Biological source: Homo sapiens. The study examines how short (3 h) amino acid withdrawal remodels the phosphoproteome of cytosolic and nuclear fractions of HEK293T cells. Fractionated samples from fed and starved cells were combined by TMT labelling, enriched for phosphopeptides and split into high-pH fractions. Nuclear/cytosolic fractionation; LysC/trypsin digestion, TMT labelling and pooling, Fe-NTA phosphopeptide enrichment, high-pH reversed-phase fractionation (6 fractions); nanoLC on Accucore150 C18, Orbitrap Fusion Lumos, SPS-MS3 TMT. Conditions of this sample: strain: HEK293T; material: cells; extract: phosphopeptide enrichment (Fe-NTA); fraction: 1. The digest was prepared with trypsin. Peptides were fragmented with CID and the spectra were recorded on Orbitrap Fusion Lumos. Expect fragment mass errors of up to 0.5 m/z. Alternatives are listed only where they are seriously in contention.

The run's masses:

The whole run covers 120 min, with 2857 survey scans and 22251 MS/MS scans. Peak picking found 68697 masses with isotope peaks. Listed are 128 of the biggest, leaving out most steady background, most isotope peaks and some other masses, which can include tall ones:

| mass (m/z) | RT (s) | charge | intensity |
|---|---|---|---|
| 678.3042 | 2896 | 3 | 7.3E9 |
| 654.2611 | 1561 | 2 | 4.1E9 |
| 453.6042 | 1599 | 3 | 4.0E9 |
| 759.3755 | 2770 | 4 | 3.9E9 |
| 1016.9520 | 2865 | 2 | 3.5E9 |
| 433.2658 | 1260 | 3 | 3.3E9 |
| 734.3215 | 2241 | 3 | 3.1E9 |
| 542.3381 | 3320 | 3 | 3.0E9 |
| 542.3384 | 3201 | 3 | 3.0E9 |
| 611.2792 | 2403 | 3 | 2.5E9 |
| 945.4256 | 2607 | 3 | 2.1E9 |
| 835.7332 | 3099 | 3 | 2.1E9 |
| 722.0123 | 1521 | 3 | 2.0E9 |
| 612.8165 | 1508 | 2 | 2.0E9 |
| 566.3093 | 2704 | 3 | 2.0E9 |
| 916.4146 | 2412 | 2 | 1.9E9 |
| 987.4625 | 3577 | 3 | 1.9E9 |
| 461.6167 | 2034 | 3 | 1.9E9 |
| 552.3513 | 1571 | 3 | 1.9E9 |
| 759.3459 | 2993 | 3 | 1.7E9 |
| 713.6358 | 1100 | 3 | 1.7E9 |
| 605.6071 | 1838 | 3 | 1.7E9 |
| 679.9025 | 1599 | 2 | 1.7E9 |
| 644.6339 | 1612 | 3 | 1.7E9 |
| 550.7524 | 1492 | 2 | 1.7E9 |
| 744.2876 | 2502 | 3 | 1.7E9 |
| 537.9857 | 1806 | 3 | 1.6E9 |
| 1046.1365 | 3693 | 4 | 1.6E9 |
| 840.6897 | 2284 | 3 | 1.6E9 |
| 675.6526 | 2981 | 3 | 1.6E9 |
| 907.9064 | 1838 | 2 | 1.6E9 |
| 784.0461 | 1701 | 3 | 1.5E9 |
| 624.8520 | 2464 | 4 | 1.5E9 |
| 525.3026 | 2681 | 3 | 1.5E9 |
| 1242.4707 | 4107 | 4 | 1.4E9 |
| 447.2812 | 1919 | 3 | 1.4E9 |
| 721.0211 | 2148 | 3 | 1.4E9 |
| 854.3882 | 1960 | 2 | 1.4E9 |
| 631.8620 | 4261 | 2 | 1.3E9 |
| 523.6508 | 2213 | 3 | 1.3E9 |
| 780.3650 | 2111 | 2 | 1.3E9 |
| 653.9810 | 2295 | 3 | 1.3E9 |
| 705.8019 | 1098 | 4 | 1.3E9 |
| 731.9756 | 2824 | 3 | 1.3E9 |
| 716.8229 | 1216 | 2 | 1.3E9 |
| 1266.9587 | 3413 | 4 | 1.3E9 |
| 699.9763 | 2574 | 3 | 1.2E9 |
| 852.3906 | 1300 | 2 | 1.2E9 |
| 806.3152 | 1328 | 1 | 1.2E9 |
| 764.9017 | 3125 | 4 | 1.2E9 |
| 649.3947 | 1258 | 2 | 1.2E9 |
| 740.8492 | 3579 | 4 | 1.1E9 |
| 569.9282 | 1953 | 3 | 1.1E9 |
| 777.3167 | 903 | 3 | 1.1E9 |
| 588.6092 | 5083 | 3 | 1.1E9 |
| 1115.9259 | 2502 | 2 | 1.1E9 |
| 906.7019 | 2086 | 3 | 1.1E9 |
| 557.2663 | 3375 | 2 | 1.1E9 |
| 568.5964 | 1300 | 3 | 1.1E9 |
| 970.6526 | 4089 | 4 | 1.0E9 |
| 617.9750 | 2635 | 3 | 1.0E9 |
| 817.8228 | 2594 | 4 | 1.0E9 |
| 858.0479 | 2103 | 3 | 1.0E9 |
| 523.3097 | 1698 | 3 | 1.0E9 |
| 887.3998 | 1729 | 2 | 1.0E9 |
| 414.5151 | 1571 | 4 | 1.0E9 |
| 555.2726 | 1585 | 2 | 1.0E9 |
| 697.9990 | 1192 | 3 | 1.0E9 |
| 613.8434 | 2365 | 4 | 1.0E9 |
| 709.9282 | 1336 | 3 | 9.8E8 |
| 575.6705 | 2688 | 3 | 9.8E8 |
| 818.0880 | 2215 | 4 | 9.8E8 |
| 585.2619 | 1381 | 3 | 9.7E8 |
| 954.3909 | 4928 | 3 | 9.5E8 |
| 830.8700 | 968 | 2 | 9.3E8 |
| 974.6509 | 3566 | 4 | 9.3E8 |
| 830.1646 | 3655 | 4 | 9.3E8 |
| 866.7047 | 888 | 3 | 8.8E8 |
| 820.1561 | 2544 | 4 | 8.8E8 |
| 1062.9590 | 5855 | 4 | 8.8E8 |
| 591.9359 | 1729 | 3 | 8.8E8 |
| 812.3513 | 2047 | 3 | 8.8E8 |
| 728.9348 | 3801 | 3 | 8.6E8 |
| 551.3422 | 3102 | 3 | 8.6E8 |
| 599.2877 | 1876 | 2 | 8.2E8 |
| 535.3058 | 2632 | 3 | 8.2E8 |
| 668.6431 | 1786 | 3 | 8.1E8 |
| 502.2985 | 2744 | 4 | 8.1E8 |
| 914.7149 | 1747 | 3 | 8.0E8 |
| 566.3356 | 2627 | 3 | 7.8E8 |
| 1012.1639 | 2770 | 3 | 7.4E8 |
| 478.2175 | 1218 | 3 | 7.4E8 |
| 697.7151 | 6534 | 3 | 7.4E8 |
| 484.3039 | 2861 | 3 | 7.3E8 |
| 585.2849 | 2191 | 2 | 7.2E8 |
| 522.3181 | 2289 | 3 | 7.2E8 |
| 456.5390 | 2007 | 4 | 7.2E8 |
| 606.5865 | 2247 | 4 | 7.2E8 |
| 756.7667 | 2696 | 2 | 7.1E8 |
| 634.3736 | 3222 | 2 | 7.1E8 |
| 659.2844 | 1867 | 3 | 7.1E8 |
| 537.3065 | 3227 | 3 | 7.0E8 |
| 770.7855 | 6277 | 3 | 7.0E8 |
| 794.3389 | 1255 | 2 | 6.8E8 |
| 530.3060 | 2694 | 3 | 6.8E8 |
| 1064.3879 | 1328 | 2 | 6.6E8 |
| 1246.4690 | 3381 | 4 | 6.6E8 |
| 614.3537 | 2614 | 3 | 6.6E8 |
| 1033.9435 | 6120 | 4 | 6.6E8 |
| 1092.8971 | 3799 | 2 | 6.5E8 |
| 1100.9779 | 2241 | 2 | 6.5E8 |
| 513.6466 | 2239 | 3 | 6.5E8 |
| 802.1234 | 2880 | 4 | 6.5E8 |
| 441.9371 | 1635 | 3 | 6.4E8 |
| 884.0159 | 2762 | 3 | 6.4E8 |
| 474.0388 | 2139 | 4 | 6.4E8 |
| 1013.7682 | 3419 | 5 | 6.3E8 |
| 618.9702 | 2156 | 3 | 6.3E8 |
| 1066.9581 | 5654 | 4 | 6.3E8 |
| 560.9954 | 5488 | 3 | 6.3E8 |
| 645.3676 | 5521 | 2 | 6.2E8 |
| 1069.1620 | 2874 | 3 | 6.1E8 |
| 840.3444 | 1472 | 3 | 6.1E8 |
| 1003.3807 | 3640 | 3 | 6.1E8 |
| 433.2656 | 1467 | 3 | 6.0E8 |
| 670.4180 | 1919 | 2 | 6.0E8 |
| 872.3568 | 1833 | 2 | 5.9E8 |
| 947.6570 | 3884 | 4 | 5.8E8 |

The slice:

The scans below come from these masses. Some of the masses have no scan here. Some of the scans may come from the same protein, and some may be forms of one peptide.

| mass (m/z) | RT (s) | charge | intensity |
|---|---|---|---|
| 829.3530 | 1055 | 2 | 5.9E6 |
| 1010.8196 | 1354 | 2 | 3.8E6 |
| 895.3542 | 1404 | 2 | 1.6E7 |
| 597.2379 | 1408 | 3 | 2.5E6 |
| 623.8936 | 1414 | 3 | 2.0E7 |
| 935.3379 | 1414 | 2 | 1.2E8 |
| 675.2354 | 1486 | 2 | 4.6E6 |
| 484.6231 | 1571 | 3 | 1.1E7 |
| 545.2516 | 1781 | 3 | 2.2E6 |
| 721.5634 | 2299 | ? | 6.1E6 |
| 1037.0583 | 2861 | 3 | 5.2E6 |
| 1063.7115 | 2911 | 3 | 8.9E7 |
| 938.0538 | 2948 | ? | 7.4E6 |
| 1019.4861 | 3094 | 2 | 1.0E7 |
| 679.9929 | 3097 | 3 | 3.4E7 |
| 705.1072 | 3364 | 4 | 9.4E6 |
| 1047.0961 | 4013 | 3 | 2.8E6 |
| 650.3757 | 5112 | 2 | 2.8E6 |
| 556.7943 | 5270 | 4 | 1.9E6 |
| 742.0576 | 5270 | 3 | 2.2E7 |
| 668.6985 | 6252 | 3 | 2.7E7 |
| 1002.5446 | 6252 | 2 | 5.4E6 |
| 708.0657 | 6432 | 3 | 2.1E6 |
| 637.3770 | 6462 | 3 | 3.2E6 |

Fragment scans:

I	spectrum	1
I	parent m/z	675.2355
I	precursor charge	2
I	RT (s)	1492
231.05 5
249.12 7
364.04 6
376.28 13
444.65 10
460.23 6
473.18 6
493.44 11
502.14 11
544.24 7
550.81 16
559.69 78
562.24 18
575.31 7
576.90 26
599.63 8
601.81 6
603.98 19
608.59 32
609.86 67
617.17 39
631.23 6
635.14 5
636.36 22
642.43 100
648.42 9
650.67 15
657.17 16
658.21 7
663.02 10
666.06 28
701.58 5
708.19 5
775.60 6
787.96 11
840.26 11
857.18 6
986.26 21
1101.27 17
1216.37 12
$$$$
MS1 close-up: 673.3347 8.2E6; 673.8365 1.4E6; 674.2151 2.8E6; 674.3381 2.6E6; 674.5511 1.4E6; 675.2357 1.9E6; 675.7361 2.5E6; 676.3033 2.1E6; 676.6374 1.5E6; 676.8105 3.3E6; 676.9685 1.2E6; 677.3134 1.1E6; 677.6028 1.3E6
Best hit: [TMT6plex]-VMDS[Phospho]DEDDD, probability 99%
Source protein: Programmed cell death protein 5 (PDCD5, O14737)
Labelled peaks: y2-H2O at 231.05, y2 at 249.12, y3 at 364.04, b2 at 460.23, b8-H3PO4²⁺ at 559.69, b3 at 575.31, prec-H2O²⁺ at 666.06, b5 at 857.18, b6 at 986.26, b7 at 1101.27, b8 at 1216.37

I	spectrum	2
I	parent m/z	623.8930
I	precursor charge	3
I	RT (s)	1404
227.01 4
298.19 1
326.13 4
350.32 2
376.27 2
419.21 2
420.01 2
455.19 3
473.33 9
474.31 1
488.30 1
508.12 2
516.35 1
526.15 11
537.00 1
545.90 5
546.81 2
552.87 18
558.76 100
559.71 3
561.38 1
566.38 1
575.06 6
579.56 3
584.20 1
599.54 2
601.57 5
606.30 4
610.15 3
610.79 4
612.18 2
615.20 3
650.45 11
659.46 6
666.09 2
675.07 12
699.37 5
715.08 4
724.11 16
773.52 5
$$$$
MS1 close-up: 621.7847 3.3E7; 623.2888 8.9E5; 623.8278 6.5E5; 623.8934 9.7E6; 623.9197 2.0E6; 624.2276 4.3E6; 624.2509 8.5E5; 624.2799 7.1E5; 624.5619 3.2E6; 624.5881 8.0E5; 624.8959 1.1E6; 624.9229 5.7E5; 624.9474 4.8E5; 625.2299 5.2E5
Best hit: [Acetyl]-S[Phospho]DVEENNFEGRES[Phospho]R, probability 90%
Source protein: Transformer-2 protein homolog alpha (TRA2A, Q13595)
Labelled peaks: b2-H3PO4 at 227.01, b3-H3PO4 at 326.13, b4-H3PO4 at 455.19, y9-H3PO4²⁺ at 545.90, b4 at 552.87, y10-H2O²⁺ at 650.45, y10²⁺ at 659.46, y11-H3PO4²⁺ at 675.07, y11²⁺ at 724.11, y12²⁺ at 773.52

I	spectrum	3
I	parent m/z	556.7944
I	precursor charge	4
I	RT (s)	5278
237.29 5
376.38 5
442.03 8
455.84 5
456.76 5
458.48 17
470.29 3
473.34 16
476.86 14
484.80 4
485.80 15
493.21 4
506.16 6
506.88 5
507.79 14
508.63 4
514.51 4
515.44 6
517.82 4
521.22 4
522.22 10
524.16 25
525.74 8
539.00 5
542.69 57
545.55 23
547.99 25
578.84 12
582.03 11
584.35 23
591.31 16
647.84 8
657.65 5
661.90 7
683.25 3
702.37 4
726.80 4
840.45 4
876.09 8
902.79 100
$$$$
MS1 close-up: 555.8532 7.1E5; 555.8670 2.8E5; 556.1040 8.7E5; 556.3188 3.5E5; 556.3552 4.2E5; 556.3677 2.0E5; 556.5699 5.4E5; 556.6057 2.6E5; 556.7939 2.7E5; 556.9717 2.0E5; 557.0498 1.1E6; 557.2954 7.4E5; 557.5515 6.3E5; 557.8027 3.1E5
Best hit: [TMT6plex]-QPDISC[Carbamidomethyl]ILGTGGK[TMT6plex]S[Phospho]PR, probability 85%
Source protein: Nuclear pore complex protein Nup107 (NUP107, P57740)
Labelled peaks: y6²⁺ at 455.84, y11³⁺ or y8-H3PO4²⁺ at 485.80, y8-H2O²⁺ at 525.74, y9-H3PO4²⁺ at 542.69, b8²⁺ at 578.84, y9²⁺ at 591.31, y10²⁺ at 647.84, b4 at 683.25

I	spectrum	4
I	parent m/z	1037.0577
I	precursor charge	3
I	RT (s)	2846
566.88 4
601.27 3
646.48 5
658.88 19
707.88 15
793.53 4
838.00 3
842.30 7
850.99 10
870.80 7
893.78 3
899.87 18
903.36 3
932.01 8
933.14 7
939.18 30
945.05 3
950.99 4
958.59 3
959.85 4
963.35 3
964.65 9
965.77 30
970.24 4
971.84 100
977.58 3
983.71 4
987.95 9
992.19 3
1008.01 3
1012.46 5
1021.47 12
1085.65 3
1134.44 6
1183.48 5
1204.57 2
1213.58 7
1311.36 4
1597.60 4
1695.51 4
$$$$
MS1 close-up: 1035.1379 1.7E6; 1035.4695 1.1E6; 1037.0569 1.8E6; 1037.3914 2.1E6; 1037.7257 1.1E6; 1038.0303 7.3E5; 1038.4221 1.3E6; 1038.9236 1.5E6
Best hit: [TMT6plex]-DWDK[TMT6plex]ES[Phospho]DGPDDSRPESASDS[Phospho]DT[Phospho], probability 20%; else [TMT6plex]-DWDK[TMT6plex]ES[Phospho]DGPDDSRPESAS[Phospho]DSDT[Phospho], probability 15%; else [TMT6plex]-DWDK[TMT6plex]ES[Phospho]DGPDDSRPES[Phospho]ASDSDT[Phospho], probability 15%; else [TMT6plex]-DWDK[TMT6plex]ES[Phospho]DGPDDSRPESAS[Phospho]DS[Phospho]DT, probability 10%
Source protein: RRP15-like protein (RRP15, Q9Y3B9), if the peptide is right
Labelled peaks, assuming the first: b5²⁺ at 566.88, b6-H3PO4²⁺ at 601.27, b3 at 646.48, b7-H3PO4²⁺ at 658.88, b7²⁺ at 707.88, b10-H3PO4²⁺ at 793.53, b11-H3PO4²⁺ at 850.99, b11²⁺ at 899.87, y9-H3PO4 at 970.24, b13-H2O²⁺ at 1012.46, b13²⁺ or b14-H3PO4²⁺ at 1021.47, b15-H3PO4²⁺ at 1085.65, b15²⁺ at 1134.44, y19-H3PO4²⁺ at 1183.48, b17-H2O²⁺ at 1204.57, y11 at 1311.36, y15-H3PO4 at 1597.60, y15 at 1695.51

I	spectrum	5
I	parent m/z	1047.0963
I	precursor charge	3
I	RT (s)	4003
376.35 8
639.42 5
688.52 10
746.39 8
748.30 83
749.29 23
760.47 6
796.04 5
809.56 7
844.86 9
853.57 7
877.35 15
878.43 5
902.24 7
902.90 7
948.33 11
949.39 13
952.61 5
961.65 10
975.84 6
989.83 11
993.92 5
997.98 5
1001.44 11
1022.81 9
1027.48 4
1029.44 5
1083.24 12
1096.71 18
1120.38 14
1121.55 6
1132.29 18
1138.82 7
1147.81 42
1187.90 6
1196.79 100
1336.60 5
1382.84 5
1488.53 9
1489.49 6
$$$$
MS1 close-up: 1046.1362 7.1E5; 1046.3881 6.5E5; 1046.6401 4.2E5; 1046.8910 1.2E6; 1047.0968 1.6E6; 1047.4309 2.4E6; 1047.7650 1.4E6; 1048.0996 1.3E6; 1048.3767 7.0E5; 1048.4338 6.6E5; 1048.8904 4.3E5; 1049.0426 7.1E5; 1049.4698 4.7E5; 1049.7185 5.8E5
Best hit: [TMT6plex]-DHFYS[Phospho]DDDAIEADSEGDAEPC[Carbamidomethyl]DK[TMT6plex], probability 99%
Source protein: RRP15-like protein (RRP15, Q9Y3B9)
Labelled peaks: y1 at 376.35, b9-H3PO4²⁺ at 639.42, b9²⁺ at 688.52, y4 at 748.30, y4 13C at 749.29, b11-H3PO4²⁺ at 760.47, b12-H3PO4²⁺ at 796.04, b12²⁺ at 844.86, b13-H3PO4²⁺ at 853.57, y5 at 877.35, y5 13C at 878.43, b13²⁺ at 902.24, y6 at 948.33, b15-H3PO4²⁺ at 961.65, y16²⁺ at 975.84, b16-H3PO4²⁺ at 989.83, b15-H2O²⁺ at 1001.44, b18-H3PO4²⁺ at 1083.24, b17²⁺ at 1096.71, y8 at 1120.38, y8 13C at 1121.55, b18²⁺ at 1132.29, b19-H3PO4²⁺ at 1147.81, b19²⁺ at 1196.79, y10 at 1336.60, b10 at 1488.53, b10 13C at 1489.49

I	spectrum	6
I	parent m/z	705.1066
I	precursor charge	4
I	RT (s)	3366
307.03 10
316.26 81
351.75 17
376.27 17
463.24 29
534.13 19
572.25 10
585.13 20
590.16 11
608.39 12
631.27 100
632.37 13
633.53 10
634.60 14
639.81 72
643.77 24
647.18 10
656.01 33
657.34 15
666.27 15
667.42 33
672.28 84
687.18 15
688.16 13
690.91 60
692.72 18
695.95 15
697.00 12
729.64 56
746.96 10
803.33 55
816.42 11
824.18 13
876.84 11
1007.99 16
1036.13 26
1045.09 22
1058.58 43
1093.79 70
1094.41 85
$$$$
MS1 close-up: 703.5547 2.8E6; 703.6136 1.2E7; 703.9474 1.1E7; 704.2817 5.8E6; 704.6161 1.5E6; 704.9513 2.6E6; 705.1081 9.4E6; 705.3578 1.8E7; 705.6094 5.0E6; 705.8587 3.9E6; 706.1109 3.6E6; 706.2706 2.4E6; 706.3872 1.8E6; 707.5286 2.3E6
Best hit: [TMT6plex]-QPGYQPPNPHPGPSS[Phospho]PPAAPASK[TMT6plex], probability 70%; else [TMT6plex]-QPGYQPPNPHPGPS[Phospho]SPPAAPASK[TMT6plex], probability 20%
Source protein: Ribonuclease P protein subunit p25 (RPP25, Q9BUL9)
Labelled peaks, assuming the first: y4²⁺ at 316.26, y5²⁺ at 351.75, y1 at 376.27, y2 at 463.24, y3 at 534.13, y4 at 631.27, y4 13C at 632.37, b4-H2O at 657.34, y18³⁺ at 672.28, b5 at 803.33, b15-H3PO4²⁺ at 876.84, y18²⁺ at 1007.99, b19-H3PO4²⁺ at 1045.09, b18²⁺ at 1058.58, b19²⁺ at 1094.41

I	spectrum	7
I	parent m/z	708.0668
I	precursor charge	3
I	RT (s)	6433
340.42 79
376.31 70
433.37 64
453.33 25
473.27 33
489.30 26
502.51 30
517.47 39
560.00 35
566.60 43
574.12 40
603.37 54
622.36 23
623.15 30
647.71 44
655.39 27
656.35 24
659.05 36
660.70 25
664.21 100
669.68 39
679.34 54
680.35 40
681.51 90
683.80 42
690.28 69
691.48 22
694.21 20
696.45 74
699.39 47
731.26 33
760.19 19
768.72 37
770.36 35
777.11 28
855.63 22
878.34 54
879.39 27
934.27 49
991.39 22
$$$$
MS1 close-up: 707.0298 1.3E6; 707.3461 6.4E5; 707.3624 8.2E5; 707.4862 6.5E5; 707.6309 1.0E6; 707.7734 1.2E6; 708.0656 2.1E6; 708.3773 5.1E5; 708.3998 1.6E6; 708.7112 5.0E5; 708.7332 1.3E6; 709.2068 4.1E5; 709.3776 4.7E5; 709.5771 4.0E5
Best hit: [TMT6plex]-RLPT[Phospho]PEQIFQNIK[TMT6plex], probability 99%
Source protein: Akirin-1 (AKIRIN1, Q9H9L7)
Labelled peaks: b4-H3PO4²⁺ at 340.42, y1 at 376.31, b6-H3PO4²⁺ at 453.33, y2 at 489.30, b6²⁺ at 502.51, b7-H3PO4²⁺ at 517.47, b7²⁺ at 566.60, y3 at 603.37, b8²⁺ at 623.15, b4-H3PO4 at 679.34, b9²⁺ at 696.45, y4 at 731.26, b10²⁺ or b4-NH3 at 760.19, b4 at 777.11, y5 at 878.34, y5 13C at 879.39, y6 at 991.39

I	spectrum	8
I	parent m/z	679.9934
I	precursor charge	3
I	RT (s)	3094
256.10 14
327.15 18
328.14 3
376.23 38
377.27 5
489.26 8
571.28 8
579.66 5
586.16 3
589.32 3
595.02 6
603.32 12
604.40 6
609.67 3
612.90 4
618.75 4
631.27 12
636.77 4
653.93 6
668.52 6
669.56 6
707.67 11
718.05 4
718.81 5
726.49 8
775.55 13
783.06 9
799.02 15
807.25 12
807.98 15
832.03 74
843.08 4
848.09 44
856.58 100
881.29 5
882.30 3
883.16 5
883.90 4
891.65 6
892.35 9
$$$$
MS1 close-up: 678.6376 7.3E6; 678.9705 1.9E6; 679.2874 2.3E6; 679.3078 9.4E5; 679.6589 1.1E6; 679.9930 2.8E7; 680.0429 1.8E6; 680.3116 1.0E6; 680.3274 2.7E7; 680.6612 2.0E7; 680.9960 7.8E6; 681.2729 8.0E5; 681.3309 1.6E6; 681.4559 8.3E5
Best hit: [Acetyl]-AAAAPDSRVS[Phospho]EEENLK[TMT6plex], probability 90%; else [Acetyl]-AAAAPDS[Phospho]RVSEEENLK[TMT6plex], probability 10%
Source protein: RRP15-like protein (RRP15, Q9Y3B9)
Labelled peaks, assuming the first: b3 at 256.10, b4 at 327.15, y1 at 376.23, y1 13C at 377.27, y2 at 489.26, y12³⁺ at 571.28, y3 at 603.32, y3 13C at 604.40, b12²⁺ at 653.93, b13-H3PO4²⁺ at 669.56, b14-H3PO4²⁺ at 726.49, b14²⁺ at 775.55, b15-H3PO4²⁺ at 783.06, y11-H2O²⁺ at 799.02, y11²⁺ at 807.98, b15²⁺ at 832.03, y13-H3PO4²⁺ at 843.08, y12²⁺ at 856.58, b9 at 881.29, b9 13C at 882.30, y13²⁺ at 892.35

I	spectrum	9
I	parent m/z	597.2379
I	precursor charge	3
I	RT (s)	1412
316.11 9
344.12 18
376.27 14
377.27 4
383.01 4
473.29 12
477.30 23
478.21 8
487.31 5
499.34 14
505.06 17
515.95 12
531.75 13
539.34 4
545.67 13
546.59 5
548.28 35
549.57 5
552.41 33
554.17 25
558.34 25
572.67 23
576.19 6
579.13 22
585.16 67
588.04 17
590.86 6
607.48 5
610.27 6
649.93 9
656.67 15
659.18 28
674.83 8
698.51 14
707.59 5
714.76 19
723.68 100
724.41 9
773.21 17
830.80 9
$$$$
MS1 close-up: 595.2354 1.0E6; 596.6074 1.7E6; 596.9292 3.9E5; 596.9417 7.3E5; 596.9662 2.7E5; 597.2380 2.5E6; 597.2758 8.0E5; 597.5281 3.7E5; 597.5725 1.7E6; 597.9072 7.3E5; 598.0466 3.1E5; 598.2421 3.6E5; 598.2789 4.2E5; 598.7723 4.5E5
Against scan 2, this peptide measures about 79.97 Da lighter. The peaks in common include scan 2's y10²⁺, y11²⁺ and y12²⁺. Moved by the same mass: that scan's b4 to 473.29.
Best hit: [Acetyl]-SDVEENNFEGRES[Phospho]R, probability 90%
Source protein: Transformer-2 protein homolog alpha (TRA2A, Q13595)
Labelled peaks: a3 at 316.11, b3 at 344.12, b4 at 473.29, b9²⁺ or y13³⁺ at 554.17, y10²⁺ at 659.18, y11-H3PO4²⁺ at 674.83, y11²⁺ at 723.68, y12²⁺ at 773.21, y13²⁺ at 830.80

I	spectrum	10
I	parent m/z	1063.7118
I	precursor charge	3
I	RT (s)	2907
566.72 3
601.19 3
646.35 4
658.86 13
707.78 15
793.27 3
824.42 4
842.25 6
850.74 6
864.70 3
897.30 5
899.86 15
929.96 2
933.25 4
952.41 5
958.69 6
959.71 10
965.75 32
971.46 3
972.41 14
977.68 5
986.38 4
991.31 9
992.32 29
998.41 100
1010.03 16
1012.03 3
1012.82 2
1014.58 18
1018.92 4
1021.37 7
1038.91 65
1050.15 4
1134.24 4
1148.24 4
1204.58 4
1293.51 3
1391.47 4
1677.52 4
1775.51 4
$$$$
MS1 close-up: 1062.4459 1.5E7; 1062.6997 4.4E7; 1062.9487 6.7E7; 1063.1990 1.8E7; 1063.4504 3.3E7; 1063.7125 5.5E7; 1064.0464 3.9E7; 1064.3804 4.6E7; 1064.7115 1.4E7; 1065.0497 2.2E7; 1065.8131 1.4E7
Best hit: [TMT6plex]-DWDK[TMT6plex]ES[Phospho]DGPDDSRPES[Phospho]ASDS[Phospho]DT[Phospho], probability 30%; else [TMT6plex]-DWDK[TMT6plex]ES[Phospho]DGPDDSRPES[Phospho]AS[Phospho]DSDT[Phospho], probability 20%; else [TMT6plex]-DWDK[TMT6plex]ES[Phospho]DGPDDSRPES[Phospho]AS[Phospho]DS[Phospho]DT, probability 20%; else [TMT6plex]-DWDK[TMT6plex]ES[Phospho]DGPDDSRPESAS[Phospho]DS[Phospho]DT[Phospho], probability 15%
Source protein: RRP15-like protein (RRP15, Q9Y3B9)
Labelled peaks, assuming the first: b3 at 646.35, b7-H3PO4²⁺ at 658.86, b7²⁺ or b14-H2O³⁺ at 707.78, b10-H3PO4²⁺ at 793.27, b11²⁺ at 899.86, b13-H3PO4²⁺ at 972.41, y9-H3PO4 at 1050.15, y9 at 1148.24, b17-H3PO4²⁺ at 1204.58, y11-H3PO4 at 1293.51, y11 at 1391.47, y15-H3PO4 at 1677.52, y15 at 1775.51

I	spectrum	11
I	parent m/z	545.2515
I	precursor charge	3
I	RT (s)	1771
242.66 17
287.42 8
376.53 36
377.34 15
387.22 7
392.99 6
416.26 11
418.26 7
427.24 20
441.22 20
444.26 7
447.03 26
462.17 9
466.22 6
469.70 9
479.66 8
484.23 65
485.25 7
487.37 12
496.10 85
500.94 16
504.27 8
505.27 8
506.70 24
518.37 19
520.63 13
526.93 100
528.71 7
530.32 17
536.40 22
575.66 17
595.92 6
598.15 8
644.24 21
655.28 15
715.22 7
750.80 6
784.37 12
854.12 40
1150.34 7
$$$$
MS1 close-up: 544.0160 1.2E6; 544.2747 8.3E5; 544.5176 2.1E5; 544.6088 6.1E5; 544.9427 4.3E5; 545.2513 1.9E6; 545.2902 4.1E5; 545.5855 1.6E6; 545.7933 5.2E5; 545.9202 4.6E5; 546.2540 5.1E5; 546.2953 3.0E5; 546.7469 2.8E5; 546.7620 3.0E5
Best hit: [TMT6plex]-ADVEAS[Phospho]PGNPPDR, probability 99%
Source protein: Transmembrane protein 51 (TMEM51, Q9NW97)
Labelled peaks: y4²⁺ at 242.66, y7²⁺ at 376.53, y3 at 387.22, b6-H3PO4²⁺ at 392.99, b2 at 416.26, b7-H3PO4²⁺ at 441.22, y9-H3PO4²⁺ at 447.03, y4-H2O at 466.22, b8-H3PO4²⁺ at 469.70, y4 at 484.23, y4 13C at 485.25, a3 or y9-NH3²⁺ at 487.37, y9²⁺ at 496.10, b9-H3PO4²⁺ at 526.93, b9²⁺ or b10-H3PO4²⁺ at 575.66, y5 at 598.15, b4 at 644.24, y6 at 655.28, b5 at 715.22, b6-H3PO4 at 784.37, b9 at 1150.34

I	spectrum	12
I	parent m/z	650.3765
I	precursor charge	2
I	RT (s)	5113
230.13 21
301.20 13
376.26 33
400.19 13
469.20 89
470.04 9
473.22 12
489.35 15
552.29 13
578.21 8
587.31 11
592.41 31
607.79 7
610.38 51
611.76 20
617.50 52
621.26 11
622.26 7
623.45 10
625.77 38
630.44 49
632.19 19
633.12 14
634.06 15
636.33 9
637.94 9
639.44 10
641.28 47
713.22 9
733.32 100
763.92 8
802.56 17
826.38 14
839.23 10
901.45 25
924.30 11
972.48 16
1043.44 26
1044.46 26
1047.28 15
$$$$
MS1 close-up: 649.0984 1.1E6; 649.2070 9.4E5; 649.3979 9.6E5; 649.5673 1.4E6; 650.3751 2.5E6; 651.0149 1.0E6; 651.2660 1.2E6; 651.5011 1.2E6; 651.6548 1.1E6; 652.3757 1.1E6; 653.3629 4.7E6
Best hit: [TMT6plex]-AVS[Phospho]PFLK[TMT6plex], probability 99%
Source protein: AT-rich interactive domain-containing protein 5A (ARID5A, Q03989)
Labelled peaks: b1 at 301.20, y1 at 376.26, b2 at 400.19, b3-H3PO4 at 469.20, b3-H3PO4 13C at 470.04, y2 at 489.35, y3 at 636.33, prec-H2O²⁺ at 641.28, y4 at 733.32, y5-H3PO4 at 802.56, y6-H3PO4 at 901.45

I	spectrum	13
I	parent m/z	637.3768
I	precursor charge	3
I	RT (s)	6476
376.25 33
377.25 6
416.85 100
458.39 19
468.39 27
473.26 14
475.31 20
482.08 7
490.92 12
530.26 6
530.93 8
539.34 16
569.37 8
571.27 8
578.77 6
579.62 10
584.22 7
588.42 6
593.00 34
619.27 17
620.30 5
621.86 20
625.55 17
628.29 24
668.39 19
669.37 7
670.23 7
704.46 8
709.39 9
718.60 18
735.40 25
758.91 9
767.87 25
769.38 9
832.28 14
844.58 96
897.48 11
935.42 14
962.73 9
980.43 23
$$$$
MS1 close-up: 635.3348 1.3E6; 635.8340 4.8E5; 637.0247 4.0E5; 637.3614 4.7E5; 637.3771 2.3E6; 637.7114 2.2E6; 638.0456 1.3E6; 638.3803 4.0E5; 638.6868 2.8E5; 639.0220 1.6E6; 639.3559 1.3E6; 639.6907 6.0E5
Best hit: [TMT6plex]-ILIVTQT[Phospho]PPYVK[TMT6plex], probability 98%
Source protein: La-related protein 1B (LARP1B, Q659C4)
Labelled peaks: y1 at 376.25, y1 13C at 377.25, y5²⁺ at 416.85, y2 at 475.31, b7-H3PO4²⁺ at 490.92, b7-H2O²⁺ at 530.93, b8-H3PO4²⁺ at 539.34, b3 at 569.37, y7²⁺ at 571.27, y8²⁺ at 621.86, b4 at 668.39, b10-H2O²⁺ at 709.39, y4 at 735.40, b11-H2O²⁺ at 758.91, b11²⁺ at 767.87, b5 at 769.38, b6 at 897.48

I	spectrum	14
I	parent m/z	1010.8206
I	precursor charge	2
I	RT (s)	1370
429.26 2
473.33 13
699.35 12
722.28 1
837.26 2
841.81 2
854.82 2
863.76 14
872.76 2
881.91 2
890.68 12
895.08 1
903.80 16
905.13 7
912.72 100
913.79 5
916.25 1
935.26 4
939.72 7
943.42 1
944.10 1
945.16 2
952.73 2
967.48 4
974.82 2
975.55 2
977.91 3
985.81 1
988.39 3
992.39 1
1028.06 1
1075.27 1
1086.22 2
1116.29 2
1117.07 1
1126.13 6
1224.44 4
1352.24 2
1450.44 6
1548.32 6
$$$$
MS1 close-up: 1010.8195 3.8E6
Best hit: none found

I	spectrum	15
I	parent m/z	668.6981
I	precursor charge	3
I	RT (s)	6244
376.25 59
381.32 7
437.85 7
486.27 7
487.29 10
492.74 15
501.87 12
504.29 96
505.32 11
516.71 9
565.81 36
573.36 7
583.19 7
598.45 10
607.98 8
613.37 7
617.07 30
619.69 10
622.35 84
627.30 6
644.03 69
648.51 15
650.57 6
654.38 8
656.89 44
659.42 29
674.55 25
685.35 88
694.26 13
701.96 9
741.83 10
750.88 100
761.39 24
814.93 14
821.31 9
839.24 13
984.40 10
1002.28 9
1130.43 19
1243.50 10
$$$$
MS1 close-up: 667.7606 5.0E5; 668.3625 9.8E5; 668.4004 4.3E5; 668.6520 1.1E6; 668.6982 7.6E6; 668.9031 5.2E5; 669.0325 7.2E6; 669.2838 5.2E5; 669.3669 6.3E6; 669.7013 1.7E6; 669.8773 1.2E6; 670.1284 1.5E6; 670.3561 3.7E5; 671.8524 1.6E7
Best hit: [TMT6plex]-LES[Phospho]LSYQLSGLQK[TMT6plex], probability 90%; else [TMT6plex]-LESLS[Phospho]YQLSGLQK[TMT6plex], probability 10%
Source protein: Lamin-B2 (LMNB2, Q03252)
Labelled peaks, assuming the first: y1 at 376.25, y5²⁺ at 381.32, y6²⁺ at 437.85, y2-H2O at 486.27, y2-NH3 at 487.29, b6-H2O²⁺ or y7-H2O²⁺ at 492.74, y7²⁺ or b6²⁺ at 501.87, y2 at 504.29, y2 13C at 505.32, b7-H3PO4²⁺ at 516.71, b7²⁺ at 565.81, b8-H3PO4²⁺ at 573.36, y8²⁺ at 583.19, b8-H2O²⁺ at 613.37, b9-H3PO4²⁺ or y3 at 617.07, b8²⁺ at 622.35, y9²⁺ at 627.30, b4-H3PO4 at 654.38, b9-H2O²⁺ at 656.89, y4 or y10-H2O²⁺ at 674.55, b10-H2O²⁺ at 685.35, b10²⁺ at 694.26, b11-H3PO4²⁺ at 701.96, b11-H2O²⁺ at 741.83, b11²⁺ at 750.88, y5 at 761.39, b12²⁺ at 814.93, b5-H2O at 821.31, b5 at 839.24, b6 or y7 at 1002.28, b7 at 1130.43, b8 at 1243.50

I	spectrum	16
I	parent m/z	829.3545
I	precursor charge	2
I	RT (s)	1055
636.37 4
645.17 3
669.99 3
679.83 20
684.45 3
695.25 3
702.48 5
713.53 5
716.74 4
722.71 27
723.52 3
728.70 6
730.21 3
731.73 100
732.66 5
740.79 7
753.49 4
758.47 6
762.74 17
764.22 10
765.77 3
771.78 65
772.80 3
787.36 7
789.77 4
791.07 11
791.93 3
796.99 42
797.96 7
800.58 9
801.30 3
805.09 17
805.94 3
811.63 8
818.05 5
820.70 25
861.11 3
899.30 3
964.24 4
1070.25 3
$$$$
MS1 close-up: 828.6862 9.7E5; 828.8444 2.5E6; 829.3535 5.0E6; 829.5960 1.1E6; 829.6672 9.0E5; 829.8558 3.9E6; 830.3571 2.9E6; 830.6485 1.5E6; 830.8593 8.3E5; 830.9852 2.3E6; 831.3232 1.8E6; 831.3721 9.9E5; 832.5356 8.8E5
Best hit: [TMT6plex]-ATS[Phospho]SSSGSLS[Phospho]ATGR, probability 10%; else [TMT6plex]-ATSS[Phospho]SSGSLS[Phospho]ATGR, probability 10%; else [TMT6plex]-ATSSS[Phospho]SGSLS[Phospho]ATGR, probability 10%; else [TMT6plex]-ATS[Phospho]SSSGSLSAT[Phospho]GR, probability 5%
Source protein: Lamin-B2 (LMNB2, Q03252), if the peptide is right
Labelled peaks, assuming the first: y6 at 684.45, prec-H2O²⁺ at 820.70

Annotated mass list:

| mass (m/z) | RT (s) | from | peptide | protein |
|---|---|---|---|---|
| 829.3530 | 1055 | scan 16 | [TMT6plex]-ATS[Phospho]SSSGSLS[Phospho]ATGR (only a guess) | LMNB2, if the peptide is right |
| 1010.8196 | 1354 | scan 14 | not assigned | - |
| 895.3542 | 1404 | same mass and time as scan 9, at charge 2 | [Acetyl]-SDVEENNFEGRES[Phospho]R | TRA2A |
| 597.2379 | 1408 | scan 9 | [Acetyl]-SDVEENNFEGRES[Phospho]R | TRA2A |
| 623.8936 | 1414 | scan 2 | [Acetyl]-S[Phospho]DVEENNFEGRES[Phospho]R | TRA2A |
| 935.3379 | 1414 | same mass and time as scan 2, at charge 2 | [Acetyl]-S[Phospho]DVEENNFEGRES[Phospho]R | TRA2A |
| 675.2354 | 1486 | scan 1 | [TMT6plex]-VMDS[Phospho]DEDDD | PDCD5 |
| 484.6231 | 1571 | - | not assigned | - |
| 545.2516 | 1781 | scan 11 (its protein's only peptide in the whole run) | [TMT6plex]-ADVEAS[Phospho]PGNPPDR | TMEM51 (rests on one peptide) |
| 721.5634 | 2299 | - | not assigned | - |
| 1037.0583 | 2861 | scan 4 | [TMT6plex]-DWDK[TMT6plex]ES[Phospho]DGPDDSRPESASDS[Phospho]DT[Phospho] (only a guess) | RRP15, if the peptide is right |
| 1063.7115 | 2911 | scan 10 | [TMT6plex]-DWDK[TMT6plex]ES[Phospho]DGPDDSRPES[Phospho]ASDS[Phospho]DT[Phospho] (site uncertain) | RRP15 |
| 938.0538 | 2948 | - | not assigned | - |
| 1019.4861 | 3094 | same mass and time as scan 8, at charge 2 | [Acetyl]-AAAAPDSRVS[Phospho]EEENLK[TMT6plex] (site uncertain) | RRP15 |
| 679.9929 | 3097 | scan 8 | [Acetyl]-AAAAPDSRVS[Phospho]EEENLK[TMT6plex] (site uncertain) | RRP15 |
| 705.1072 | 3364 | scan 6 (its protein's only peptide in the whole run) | [TMT6plex]-QPGYQPPNPHPGPSS[Phospho]PPAAPASK[TMT6plex] (site uncertain) | RPP25 (rests on one peptide) |
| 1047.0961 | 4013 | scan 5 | [TMT6plex]-DHFYS[Phospho]DDDAIEADSEGDAEPC[Carbamidomethyl]DK[TMT6plex] | RRP15 |
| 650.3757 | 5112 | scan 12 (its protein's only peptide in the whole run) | [TMT6plex]-AVS[Phospho]PFLK[TMT6plex] | ARID5A (rests on one peptide) |
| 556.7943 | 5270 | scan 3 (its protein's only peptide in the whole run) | [TMT6plex]-QPDISC[Carbamidomethyl]ILGTGGK[TMT6plex]S[Phospho]PR | NUP107 (rests on one peptide) |
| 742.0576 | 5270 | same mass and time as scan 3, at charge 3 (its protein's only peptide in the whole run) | [TMT6plex]-QPDISC[Carbamidomethyl]ILGTGGK[TMT6plex]S[Phospho]PR | NUP107 (rests on one peptide) |
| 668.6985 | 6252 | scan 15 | [TMT6plex]-LES[Phospho]LSYQLSGLQK[TMT6plex] (site uncertain) | LMNB2 |
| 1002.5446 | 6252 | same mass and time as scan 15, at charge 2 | [TMT6plex]-LES[Phospho]LSYQLSGLQK[TMT6plex] (site uncertain) | LMNB2 |
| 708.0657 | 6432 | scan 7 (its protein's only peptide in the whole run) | [TMT6plex]-RLPT[Phospho]PEQIFQNIK[TMT6plex] | AKIRIN1 (rests on one peptide) |
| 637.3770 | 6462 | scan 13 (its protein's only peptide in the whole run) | [TMT6plex]-ILIVTQT[Phospho]PPYVK[TMT6plex] | LARP1B (rests on one peptide) |

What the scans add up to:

- Scans 5, 8 and 10: 3 peptides of RRP15-like protein (RRP15, Q9Y3B9). These scans cover residues 2-17, 54-76 and 261-282 of its 282 residues. Scan 4 may belong here too.